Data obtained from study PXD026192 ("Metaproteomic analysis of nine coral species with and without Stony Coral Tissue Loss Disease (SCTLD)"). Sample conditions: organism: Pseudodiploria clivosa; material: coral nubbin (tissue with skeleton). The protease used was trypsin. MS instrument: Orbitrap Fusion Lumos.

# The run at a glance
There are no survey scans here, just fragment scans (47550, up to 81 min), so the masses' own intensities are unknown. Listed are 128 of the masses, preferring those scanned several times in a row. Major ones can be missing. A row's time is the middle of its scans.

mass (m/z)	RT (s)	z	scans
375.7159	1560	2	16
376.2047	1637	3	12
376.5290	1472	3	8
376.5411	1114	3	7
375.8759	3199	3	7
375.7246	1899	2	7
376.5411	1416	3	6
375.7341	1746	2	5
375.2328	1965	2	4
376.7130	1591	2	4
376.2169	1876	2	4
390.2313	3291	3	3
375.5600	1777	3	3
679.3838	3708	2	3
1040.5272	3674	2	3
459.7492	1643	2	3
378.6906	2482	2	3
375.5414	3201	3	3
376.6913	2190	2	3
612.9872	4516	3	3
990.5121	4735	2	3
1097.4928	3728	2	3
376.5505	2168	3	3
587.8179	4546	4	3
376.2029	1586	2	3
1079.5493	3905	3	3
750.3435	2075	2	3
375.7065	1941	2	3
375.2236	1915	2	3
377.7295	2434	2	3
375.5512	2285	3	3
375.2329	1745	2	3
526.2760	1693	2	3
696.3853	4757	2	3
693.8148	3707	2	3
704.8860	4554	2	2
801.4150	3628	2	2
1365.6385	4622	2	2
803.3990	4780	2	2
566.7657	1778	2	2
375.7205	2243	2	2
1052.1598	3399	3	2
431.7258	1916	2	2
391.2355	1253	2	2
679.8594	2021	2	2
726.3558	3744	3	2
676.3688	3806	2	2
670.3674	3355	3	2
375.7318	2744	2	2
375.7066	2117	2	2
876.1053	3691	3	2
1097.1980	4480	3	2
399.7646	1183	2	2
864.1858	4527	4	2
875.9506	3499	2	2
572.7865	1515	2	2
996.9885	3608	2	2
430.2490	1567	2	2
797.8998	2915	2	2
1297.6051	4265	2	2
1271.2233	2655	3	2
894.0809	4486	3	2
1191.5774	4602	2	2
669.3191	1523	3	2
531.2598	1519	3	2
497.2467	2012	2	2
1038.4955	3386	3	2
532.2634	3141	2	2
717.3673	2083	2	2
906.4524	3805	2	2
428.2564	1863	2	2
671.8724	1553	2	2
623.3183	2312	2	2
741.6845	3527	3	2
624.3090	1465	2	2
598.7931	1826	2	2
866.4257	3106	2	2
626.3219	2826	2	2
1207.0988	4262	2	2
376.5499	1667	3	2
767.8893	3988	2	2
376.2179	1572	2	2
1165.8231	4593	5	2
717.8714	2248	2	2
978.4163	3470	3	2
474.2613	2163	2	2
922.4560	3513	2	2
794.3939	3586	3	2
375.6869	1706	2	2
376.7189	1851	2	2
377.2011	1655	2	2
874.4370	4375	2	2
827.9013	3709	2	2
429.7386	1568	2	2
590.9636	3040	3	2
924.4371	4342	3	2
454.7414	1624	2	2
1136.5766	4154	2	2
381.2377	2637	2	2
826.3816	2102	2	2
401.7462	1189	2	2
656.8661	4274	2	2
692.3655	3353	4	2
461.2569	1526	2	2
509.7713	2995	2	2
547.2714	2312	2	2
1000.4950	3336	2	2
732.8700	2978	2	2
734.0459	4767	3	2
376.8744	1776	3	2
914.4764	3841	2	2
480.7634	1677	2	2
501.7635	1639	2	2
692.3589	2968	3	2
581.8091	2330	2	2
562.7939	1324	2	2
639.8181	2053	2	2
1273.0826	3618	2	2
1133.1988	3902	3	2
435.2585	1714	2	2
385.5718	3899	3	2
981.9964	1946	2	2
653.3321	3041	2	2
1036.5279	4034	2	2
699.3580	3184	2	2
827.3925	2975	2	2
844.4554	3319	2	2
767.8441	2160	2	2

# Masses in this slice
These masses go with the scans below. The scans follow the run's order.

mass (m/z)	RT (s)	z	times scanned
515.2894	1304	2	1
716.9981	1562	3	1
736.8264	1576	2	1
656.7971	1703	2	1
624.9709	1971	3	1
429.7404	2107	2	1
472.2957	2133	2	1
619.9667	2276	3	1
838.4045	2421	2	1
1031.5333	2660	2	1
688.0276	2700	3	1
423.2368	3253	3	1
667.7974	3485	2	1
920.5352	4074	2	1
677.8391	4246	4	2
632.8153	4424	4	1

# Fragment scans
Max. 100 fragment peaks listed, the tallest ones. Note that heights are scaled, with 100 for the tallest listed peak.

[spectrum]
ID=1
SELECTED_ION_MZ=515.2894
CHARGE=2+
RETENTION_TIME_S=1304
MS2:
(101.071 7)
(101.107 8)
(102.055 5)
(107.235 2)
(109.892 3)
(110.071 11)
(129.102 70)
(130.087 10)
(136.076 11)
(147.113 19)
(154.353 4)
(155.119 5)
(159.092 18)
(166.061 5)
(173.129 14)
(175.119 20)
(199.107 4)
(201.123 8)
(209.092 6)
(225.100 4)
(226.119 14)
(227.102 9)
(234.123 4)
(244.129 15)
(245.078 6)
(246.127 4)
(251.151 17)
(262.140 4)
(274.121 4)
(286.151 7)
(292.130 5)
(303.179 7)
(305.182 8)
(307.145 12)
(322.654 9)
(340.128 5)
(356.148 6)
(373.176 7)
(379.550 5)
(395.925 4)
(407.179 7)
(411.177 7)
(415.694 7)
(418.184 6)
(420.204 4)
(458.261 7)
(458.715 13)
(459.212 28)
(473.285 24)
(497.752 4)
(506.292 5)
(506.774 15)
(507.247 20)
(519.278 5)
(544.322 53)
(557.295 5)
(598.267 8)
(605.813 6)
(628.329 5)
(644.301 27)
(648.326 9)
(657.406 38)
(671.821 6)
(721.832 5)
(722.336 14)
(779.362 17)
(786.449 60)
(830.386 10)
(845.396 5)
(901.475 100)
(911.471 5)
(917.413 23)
Peak identities: 175.119 (y1); 303.179 (y2); 473.285 (y4); 544.322 (y5); 657.406 (y6); 786.449 (y7); 901.475 (y8); 244.129 (b2); 373.176 (b3); 557.295 (b5); 628.329 (b6); 286.151 (y2-NH3); 226.119 (b2-H2O); 227.102 (b2-NH3); 356.148 (b3-NH3); 101.107 (a1); 506.774 (parent-NH3++); 245.078 (int DE); 101.071 (immonium Q); 102.055 (immonium E)
Candidate: KDELAAVQR [99%]

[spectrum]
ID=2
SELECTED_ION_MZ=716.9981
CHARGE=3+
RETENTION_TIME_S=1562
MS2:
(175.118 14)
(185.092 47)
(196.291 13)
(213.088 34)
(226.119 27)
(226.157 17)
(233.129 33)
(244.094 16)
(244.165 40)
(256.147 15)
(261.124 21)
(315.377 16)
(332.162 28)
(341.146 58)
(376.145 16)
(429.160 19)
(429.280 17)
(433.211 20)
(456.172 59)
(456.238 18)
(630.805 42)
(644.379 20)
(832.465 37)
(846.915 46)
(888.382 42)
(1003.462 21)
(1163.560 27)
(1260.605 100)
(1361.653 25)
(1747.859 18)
Peak identities: no ion series assigned
Candidate: no confident match

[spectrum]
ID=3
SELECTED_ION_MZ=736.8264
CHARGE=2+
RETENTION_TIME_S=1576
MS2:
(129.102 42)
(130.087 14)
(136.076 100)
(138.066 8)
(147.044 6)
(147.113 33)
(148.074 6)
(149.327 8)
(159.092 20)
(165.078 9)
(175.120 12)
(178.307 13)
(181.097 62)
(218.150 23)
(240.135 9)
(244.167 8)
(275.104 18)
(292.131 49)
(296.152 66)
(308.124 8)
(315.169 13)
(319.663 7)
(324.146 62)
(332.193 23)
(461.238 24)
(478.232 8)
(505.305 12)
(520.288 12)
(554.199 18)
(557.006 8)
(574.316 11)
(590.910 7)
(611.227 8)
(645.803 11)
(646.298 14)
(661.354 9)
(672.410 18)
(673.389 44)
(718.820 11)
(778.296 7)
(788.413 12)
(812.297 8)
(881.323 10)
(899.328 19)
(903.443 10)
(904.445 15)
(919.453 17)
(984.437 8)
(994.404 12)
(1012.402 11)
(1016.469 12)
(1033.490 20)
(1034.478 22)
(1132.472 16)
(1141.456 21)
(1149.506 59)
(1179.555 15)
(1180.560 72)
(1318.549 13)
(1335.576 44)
Peak identities: 147.113 (y1); 218.150 (y2); 332.193 (y3); 461.238 (y4); 574.316 (y5); 661.354 (y6); 919.453 (y9); 1034.478 (y10); 1149.506 (y11); 1335.576 (y12); 324.146 (b2); 554.199 (b4); 611.227 (b5); 812.297 (b7); 899.328 (b8); 1012.402 (b9); 1141.456 (b10); 129.102 (y1-H2O); 130.087 (y1-NH3); 315.169 (y3-NH3); 1016.469 (y10-H2O); 1132.472 (y11-NH3); 1318.549 (y12-NH3); 881.323 (b8-H2O); 994.404 (b9-H2O); 296.152 (a2); 159.092 (immonium W)
Candidate: HWDDGSNSLENAK [99%]

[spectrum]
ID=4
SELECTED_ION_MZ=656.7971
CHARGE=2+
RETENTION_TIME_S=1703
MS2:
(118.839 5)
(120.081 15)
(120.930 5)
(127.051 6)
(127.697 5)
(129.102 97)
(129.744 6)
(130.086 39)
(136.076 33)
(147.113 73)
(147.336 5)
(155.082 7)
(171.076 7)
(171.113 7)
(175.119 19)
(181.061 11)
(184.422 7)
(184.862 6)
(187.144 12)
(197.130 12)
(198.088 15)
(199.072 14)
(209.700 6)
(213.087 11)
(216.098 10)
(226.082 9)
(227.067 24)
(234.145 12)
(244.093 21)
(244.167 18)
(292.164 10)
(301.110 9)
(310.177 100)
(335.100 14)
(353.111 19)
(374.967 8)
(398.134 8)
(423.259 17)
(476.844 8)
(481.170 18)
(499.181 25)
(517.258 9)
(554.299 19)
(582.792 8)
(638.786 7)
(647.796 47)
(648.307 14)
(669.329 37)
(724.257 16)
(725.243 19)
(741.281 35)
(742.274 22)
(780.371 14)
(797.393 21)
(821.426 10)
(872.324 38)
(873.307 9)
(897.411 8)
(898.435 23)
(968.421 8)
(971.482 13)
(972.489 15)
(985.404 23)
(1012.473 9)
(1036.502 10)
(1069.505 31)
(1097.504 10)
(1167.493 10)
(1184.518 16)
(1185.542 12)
Peak identities: 147.113 (y1); 310.177 (y2); 423.259 (y3); 554.299 (y4); 669.329 (y5); 797.393 (y6); 898.435 (y7); 1012.473 (y8); 1069.505 (y9); 1184.518 (y10); 244.093 (b2); 301.110 (b3); 129.102 (y1-H2O); 130.086 (y1-NH3); 292.164 (y2-H2O); 780.371 (y6-NH3); 1167.493 (y10-NH3); 226.082 (b2-H2O); 227.067 (b2-NH3); 398.134 (b4-NH3); 499.181 (b5-NH3); 741.281 (b7-H2O); 742.274 (b7-NH3); 872.324 (b8-H2O); 873.307 (b8-NH3); 985.404 (b9-H2O); 216.098 (a2); 647.796 (parent-H2O++); 136.076 (immonium Y)
Candidate: QDGNTQDMIYK [99%]

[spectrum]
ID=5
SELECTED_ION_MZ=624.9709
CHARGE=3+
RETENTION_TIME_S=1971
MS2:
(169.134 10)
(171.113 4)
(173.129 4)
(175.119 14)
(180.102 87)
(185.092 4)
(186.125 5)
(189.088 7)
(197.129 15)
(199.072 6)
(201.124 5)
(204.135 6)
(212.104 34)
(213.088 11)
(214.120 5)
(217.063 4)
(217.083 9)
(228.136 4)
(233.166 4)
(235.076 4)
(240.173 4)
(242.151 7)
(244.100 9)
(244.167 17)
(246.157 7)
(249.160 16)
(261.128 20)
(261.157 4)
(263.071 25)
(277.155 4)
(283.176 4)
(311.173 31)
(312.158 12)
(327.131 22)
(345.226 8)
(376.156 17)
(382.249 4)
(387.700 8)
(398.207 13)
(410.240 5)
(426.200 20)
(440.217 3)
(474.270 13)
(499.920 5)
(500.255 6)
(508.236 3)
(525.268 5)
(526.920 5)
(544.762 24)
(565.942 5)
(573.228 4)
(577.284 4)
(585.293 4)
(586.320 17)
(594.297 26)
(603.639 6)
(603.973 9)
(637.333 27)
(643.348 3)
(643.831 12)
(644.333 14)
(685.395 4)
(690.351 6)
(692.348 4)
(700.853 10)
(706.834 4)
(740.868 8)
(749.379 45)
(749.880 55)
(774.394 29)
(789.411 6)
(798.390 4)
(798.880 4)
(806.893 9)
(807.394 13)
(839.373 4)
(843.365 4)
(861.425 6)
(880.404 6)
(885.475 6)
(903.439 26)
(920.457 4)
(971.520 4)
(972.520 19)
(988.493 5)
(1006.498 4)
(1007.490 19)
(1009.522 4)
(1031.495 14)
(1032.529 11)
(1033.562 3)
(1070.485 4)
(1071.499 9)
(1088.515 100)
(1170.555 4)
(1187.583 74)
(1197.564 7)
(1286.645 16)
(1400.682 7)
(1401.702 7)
Peak identities: 175.119 (y1); 246.157 (y2); 345.226 (y3); 474.270 (y4); 637.333 (y5); 774.394 (y6); 387.700 (y6++); 903.439 (y7); 1031.495 (y8); 1088.515 (y9); 544.762 (y9++); 1187.583 (y10); 594.297 (y10++); 1286.645 (y11); 643.831 (y11++); 700.853 (y12++); 749.379 (y13++); 499.920 (y13+++); 806.893 (y14++); 880.404 (y15++); 261.128 (b2); 376.156 (b3); 1071.499 (y9-NH3); 1170.555 (y10-NH3); 585.293 (y10-H2O++); 740.868 (y13-NH3++); 197.129 (b2-CH4SO); 312.158 (b3-CH4SO); 603.639 (parent-CH4SO+++); 171.113 (int VA); 185.092 (int DP-CO); 186.125 (int NV-CO); 212.104 (int PN); 213.088 (int DP); 214.120 (int NV); 235.076 (int M[Oxidation]D-CO); 263.071 (int M[Oxidation]D); 311.173 (int PNV); 327.131 (int DPN); 410.240 (int PNVV); 426.200 (int DPNV); 500.255 (y13+++ M+1); 603.973 (parent-CH4SO+++ M+1); 644.333 (y11++ M+1); 749.880 (y13++ M+1); 807.394 (y14++ M+1)
Candidate: IM[Oxidation]DPNVVGQEHYEVAR [99%]

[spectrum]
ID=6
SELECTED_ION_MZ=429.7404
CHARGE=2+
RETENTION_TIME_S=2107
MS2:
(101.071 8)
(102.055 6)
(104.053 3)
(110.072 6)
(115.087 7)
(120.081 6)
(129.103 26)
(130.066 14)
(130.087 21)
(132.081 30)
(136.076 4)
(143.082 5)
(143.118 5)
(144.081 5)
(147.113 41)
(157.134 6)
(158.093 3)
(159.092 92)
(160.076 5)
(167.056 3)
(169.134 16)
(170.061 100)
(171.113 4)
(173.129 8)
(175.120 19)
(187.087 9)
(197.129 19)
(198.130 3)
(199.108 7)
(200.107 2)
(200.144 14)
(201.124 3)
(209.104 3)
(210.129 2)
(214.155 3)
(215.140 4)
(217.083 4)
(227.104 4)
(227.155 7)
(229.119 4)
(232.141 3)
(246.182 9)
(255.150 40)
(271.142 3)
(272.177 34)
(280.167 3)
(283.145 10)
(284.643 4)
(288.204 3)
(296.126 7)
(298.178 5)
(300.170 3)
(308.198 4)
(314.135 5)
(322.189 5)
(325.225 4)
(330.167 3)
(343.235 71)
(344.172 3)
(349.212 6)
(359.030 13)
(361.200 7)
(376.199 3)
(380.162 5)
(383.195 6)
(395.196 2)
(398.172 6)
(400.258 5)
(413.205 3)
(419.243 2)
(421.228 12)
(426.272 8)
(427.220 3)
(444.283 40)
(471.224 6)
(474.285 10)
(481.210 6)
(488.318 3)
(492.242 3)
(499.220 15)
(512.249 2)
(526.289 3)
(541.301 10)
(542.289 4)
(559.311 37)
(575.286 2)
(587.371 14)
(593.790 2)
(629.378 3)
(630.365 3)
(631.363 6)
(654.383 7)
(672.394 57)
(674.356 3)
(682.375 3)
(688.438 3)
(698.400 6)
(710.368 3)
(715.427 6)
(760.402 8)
Peak identities: 147.113 (y1); 246.182 (y2); 343.235 (y3); 444.283 (y4); 559.311 (y5); 672.394 (y6); 300.170 (b2); 129.103 (y1-H2O); 130.087 (y1-NH3); 325.225 (y3-H2O); 426.272 (y4-H2O); 541.301 (y5-H2O); 542.289 (y5-NH3); 654.383 (y6-H2O); 398.172 (b3-NH3); 499.220 (b4-NH3); 272.177 (a2); 421.228 (parent-NH3++); 169.134 (int PV-CO); 171.113 (int TP-CO); 197.129 (int PV); 199.108 (int TP); 201.124 (int LN[Deamidated]-CO); 217.083 (int N[Deamidated]T); 229.119 (int LN[Deamidated]); 280.167 (int TPV-H2O); 296.126 (int N[Deamidated]TP-H2O); 298.178 (int TPV); 314.135 (int N[Deamidated]TP); 330.167 (int LN[Deamidated]T); 413.205 (int N[Deamidated]TPV); 427.220 (int LN[Deamidated]TP); 159.092 (immonium W)
Candidate: WLN[Deamidated]TPVK [99%]

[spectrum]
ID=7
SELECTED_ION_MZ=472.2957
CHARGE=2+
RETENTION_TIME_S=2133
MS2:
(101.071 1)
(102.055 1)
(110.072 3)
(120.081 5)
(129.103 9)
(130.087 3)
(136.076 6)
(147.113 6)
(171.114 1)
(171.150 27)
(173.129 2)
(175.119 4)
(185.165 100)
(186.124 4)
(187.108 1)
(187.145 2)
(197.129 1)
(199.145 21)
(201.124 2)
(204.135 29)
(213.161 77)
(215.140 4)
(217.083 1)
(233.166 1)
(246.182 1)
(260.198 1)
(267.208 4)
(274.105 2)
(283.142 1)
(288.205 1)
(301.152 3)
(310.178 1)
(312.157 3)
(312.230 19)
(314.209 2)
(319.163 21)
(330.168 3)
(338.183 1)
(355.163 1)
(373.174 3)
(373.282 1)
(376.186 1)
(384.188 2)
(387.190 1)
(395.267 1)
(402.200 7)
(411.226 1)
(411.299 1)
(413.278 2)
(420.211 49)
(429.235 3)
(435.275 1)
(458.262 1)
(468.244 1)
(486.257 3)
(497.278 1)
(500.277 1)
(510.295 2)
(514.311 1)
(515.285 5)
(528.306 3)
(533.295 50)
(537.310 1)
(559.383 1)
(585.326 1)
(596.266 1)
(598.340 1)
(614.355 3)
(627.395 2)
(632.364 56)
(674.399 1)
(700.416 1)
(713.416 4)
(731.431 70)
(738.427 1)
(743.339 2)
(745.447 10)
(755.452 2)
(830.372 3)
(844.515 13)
Peak identities: 147.113 (y1); 204.135 (y2); 319.163 (y3); 420.211 (y4); 533.295 (y5); 632.364 (y6); 745.447 (y7); 844.515 (y8); 199.145 (b2); 312.230 (b3); 411.299 (b4); 129.103 (y1-H2O); 130.087 (y1-NH3); 186.124 (y2-H2O); 187.108 (y2-NH3); 301.152 (y3-H2O); 402.200 (y4-H2O); 515.285 (y5-H2O); 614.355 (y6-H2O); 171.150 (a2); 185.165 (int VI-CO); 187.145 (int LT-CO); 197.129 (int LT-H2O); 213.161 (int VI); 215.140 (int LT); 217.083 (int TD); 274.105 (int TDG); 312.157 (int LTD-H2O); 314.209 (int VLT); 330.168 (int LTD); 387.190 (int LTDG); 429.235 (int VLTD)
Candidate: VVIVLTDGK [70%]; or VVILVTDGK [5%]; or anything else [25%]
The order of two neighbouring residues is in doubt.

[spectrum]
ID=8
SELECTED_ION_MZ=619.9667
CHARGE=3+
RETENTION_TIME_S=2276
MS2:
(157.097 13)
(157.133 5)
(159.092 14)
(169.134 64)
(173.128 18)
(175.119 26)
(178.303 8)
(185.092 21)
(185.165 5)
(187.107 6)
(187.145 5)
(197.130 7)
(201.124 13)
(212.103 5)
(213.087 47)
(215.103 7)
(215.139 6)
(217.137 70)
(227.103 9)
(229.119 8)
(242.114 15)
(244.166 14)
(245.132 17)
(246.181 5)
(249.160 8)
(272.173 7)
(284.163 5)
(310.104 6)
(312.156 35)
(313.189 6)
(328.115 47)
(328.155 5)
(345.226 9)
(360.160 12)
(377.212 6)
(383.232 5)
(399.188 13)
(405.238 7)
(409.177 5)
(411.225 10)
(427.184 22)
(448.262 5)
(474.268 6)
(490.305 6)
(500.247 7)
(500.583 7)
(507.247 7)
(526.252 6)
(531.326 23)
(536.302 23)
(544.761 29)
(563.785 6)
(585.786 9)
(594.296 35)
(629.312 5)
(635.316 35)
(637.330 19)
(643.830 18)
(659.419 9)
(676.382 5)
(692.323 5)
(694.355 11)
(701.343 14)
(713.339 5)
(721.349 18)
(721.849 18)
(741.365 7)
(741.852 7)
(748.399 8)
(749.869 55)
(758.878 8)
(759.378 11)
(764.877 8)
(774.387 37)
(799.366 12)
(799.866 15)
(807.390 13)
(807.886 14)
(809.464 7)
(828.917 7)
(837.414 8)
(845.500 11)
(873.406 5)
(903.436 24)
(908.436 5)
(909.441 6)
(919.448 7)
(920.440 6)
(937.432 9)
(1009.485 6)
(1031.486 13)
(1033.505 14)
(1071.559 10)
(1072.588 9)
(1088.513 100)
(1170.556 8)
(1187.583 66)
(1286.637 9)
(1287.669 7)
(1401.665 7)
Compared with scan 5, the neutral mass is about 15.01 Da lighter. Recurring here: that scan's y6, y7, y8, y9, y9++, y10, y10++ and y11++.
Peak identities: 175.119 (y1); 345.226 (y3); 474.268 (y4); 637.330 (y5); 774.387 (y6); 903.436 (y7); 1031.486 (y8); 1088.513 (y9); 544.761 (y9++); 1187.583 (y10); 594.296 (y10++); 643.830 (y11++); 1401.665 (y12); 701.343 (y12++); 749.869 (y13++); 500.247 (y13+++); 807.390 (y14++); 245.132 (b2); 360.160 (b3); 507.247 (y8-H2O++); 1170.556 (y10-NH3); 585.786 (y10-NH3++); 635.316 (y11-NH3++); 217.137 (a2); 157.097 (int VG); 185.092 (int DP-CO); 187.107 (int N[Deamidated]V-CO); 201.124 (int EV-CO); 213.087 (int DP); 215.103 (int N[Deamidated]V); 229.119 (int EV); 312.156 (int PN[Deamidated]V); 328.115 (int DPN[Deamidated]); 411.225 (int PN[Deamidated]VV); 427.184 (int DPN[Deamidated]V); 500.583 (y13+++ M+1); 807.886 (y14++ M+1)
Candidate: IMDPN[Deamidated]VVGQEHYEVAR [99%]

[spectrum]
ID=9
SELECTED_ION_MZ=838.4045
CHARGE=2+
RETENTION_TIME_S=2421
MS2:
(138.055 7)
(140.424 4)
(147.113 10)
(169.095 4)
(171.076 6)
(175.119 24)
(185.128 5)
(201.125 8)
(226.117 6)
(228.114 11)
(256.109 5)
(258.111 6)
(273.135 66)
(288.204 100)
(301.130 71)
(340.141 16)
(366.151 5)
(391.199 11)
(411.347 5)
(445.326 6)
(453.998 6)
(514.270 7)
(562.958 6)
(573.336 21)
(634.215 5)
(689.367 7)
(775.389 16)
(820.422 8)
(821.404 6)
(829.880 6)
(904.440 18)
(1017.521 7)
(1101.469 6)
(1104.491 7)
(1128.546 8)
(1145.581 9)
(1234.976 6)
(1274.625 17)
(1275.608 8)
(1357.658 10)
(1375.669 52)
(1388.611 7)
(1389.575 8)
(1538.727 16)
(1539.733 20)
Peak identities: 175.119 (y1); 288.204 (y2); 573.336 (y5); 775.389 (y7); 904.440 (y8); 1017.521 (y9); 1145.581 (y10); 1274.625 (y11); 1375.669 (y12); 1538.727 (y13); 301.130 (b2); 1388.611 (b12); 1128.546 (y10-NH3); 1357.658 (y12-H2O); 273.135 (a2); 829.880 (parent-NH3++); 258.111 (int EQ); 1539.733 (y13 M+1)
Candidate: HYTEQIESDVADLR [99%]

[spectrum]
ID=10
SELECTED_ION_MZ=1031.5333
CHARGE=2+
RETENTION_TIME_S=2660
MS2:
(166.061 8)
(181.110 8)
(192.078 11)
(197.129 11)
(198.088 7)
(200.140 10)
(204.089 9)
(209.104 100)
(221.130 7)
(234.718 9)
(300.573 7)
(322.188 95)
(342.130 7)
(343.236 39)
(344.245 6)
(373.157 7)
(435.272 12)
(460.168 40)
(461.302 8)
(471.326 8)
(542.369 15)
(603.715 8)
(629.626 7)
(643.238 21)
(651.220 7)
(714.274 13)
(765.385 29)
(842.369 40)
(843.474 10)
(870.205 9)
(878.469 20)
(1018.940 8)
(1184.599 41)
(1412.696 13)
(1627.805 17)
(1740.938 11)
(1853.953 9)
Peak identities: no ion series assigned
Candidate: no reliable match

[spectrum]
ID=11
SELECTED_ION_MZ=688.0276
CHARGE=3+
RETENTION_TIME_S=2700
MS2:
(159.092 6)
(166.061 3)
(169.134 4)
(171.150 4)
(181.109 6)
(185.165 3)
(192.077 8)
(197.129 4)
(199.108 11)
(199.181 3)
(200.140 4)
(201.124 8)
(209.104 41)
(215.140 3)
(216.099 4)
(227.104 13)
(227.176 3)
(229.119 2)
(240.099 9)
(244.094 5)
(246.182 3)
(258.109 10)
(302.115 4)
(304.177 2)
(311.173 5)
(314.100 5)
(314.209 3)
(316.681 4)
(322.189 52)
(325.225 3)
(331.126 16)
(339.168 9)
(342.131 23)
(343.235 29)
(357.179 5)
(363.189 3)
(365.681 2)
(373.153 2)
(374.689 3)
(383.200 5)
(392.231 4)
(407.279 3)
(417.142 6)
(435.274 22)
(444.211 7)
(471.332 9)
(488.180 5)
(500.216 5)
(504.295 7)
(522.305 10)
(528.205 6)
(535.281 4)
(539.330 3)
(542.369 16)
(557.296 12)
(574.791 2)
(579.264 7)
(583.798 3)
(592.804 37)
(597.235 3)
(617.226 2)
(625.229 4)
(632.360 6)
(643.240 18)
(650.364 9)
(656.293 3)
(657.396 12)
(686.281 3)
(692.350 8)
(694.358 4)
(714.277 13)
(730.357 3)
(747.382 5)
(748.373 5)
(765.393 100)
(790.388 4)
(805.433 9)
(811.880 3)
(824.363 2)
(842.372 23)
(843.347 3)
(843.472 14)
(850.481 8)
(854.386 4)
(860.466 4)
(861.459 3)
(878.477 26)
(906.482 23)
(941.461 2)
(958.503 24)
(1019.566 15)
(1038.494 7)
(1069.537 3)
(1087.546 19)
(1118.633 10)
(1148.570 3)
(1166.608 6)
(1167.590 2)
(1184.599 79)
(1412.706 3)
Peak identities: no ion series assigned
Candidate: not identified

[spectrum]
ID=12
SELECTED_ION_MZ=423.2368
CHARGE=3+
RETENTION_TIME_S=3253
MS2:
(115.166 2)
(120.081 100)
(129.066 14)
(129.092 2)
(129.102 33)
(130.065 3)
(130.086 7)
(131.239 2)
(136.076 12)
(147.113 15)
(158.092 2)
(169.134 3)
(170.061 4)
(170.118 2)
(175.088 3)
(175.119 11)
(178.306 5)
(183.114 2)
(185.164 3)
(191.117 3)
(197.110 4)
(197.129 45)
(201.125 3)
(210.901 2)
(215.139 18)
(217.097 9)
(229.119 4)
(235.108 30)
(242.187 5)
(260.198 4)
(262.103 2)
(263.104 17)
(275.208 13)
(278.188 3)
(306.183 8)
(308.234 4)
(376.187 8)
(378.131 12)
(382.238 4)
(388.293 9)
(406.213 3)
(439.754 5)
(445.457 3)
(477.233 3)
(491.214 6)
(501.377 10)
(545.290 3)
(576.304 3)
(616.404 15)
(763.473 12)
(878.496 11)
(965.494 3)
Peak identities: 147.113 (y1); 275.208 (y2); 388.293 (y3); 501.377 (y4); 616.404 (y5); 763.473 (y6); 382.238 (y6++); 878.496 (y7); 439.754 (y7++); 129.102 (y1-H2O); 130.086 (y1-NH3); 215.139 (a2); 201.125 (int DL-CO); 229.119 (int DL); 235.108 (int FD-CO); 242.187 (int LK); 263.104 (int FD); 376.187 (int IFD); 378.131 (int DFD); 491.214 (int DFDL); 120.081 (immonium F)
Candidate: EIFDFDLLKK [99%]

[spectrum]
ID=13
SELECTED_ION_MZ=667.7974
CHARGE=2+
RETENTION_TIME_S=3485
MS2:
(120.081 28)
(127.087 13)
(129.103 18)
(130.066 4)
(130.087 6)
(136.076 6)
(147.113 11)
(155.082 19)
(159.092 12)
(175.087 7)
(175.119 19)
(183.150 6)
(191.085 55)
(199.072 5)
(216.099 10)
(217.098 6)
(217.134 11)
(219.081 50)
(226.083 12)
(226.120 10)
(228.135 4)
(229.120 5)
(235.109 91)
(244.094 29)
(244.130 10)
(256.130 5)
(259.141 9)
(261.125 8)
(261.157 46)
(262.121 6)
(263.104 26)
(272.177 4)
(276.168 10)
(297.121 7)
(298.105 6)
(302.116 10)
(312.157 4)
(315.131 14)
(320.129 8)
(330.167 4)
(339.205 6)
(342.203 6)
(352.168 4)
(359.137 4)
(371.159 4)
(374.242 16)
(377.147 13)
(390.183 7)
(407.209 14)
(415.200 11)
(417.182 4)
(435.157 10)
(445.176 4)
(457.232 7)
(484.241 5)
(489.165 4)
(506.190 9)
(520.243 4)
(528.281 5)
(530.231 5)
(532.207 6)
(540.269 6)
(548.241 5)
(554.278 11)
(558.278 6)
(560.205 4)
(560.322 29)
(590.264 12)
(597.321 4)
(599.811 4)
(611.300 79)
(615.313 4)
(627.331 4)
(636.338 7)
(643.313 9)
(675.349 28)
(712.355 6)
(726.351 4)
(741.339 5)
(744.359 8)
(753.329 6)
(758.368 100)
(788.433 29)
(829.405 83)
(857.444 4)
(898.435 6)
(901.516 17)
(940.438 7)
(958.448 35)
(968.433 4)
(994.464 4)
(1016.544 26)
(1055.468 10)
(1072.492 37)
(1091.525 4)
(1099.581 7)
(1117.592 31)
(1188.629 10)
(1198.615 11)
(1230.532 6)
Peak identities: 175.119 (y1); 276.168 (y2); 407.209 (y3); 554.278 (y4); 611.300 (y5); 758.368 (y6); 829.405 (y7); 958.448 (y8); 1072.492 (y9); 263.104 (b2); 377.147 (b3); 506.190 (b4); 259.141 (y2-NH3); 390.183 (y3-NH3); 741.339 (y6-NH3); 940.438 (y8-H2O); 1055.468 (y9-NH3); 359.137 (b3-H2O); 489.165 (b4-NH3); 560.205 (b5-NH3); 235.109 (a2); 216.099 (int NQ[Deamidated]-CO); 244.094 (int NQ[Deamidated]); 262.121 (int FN); 315.131 (int NQ[Deamidated]A); 352.168 (int FGF); 120.081 (immonium F)
Candidate: DFNQ[Deamidated]AFGFMTR [99%]

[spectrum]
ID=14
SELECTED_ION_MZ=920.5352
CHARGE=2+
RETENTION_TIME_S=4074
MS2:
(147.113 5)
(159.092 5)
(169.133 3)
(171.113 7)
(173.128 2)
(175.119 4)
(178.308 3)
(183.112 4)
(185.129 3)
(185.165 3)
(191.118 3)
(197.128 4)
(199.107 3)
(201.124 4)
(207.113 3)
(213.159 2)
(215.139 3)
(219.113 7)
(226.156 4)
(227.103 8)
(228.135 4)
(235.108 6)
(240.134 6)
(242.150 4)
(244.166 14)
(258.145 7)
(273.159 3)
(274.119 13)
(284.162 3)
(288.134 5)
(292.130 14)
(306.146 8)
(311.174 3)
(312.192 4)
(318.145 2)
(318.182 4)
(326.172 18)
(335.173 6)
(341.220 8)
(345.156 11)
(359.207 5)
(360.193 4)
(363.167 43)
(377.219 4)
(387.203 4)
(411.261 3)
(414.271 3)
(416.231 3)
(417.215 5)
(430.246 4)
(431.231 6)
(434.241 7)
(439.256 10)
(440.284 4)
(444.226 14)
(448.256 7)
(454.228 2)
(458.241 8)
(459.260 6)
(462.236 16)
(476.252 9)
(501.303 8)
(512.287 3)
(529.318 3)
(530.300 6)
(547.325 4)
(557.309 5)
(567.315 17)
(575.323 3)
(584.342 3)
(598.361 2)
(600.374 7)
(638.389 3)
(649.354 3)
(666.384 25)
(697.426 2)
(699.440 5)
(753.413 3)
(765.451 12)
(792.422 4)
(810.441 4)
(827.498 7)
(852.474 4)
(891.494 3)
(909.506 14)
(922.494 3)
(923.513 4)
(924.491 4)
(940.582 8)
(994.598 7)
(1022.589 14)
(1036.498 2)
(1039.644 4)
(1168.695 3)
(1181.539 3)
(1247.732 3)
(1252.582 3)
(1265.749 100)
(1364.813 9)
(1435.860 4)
Peak identities: no ion series assigned
Candidate: no peptide assigned

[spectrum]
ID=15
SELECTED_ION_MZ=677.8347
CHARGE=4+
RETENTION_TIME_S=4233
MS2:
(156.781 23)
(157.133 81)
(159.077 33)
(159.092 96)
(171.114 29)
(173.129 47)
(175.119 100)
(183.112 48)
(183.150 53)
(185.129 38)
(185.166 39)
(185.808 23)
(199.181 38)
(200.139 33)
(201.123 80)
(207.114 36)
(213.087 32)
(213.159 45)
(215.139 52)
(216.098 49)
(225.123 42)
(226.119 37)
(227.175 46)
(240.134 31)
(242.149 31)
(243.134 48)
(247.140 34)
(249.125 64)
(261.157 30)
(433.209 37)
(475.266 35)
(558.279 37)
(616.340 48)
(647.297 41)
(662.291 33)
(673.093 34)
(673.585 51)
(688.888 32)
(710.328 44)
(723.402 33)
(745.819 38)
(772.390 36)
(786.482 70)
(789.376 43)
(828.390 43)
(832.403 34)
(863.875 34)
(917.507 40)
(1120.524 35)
Peak identities: no ion series assigned
Candidate: not identified

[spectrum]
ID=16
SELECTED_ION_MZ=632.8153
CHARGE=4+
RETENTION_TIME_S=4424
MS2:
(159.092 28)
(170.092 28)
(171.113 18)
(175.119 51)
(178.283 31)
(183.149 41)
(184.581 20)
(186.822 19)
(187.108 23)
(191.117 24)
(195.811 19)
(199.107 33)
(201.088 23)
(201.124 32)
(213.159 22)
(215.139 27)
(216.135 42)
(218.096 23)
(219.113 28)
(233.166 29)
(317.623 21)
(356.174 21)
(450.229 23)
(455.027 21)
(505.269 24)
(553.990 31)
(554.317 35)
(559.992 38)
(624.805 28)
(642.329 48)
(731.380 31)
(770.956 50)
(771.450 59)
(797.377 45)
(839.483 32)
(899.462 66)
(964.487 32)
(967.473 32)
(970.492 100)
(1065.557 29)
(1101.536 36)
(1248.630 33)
Peak identities: no ion series assigned
Candidate: no reliable match

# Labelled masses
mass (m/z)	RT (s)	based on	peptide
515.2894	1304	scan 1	KDELAAVQR
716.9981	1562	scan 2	unassigned
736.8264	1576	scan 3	HWDDGSNSLENAK
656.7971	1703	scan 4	QDGNTQDMIYK
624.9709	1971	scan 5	IM[Oxidation]DPNVVGQEHYEVAR
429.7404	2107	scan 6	WLN[Deamidated]TPVK
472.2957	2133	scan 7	VVIVLTDGK (uncertain)
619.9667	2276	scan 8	IMDPN[Deamidated]VVGQEHYEVAR
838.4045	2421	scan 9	HYTEQIESDVADLR
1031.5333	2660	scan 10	unassigned
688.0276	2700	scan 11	unassigned
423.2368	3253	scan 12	EIFDFDLLKK
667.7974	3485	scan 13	DFNQ[Deamidated]AFGFMTR
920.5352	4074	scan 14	unassigned
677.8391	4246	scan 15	unassigned
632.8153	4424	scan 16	unassigned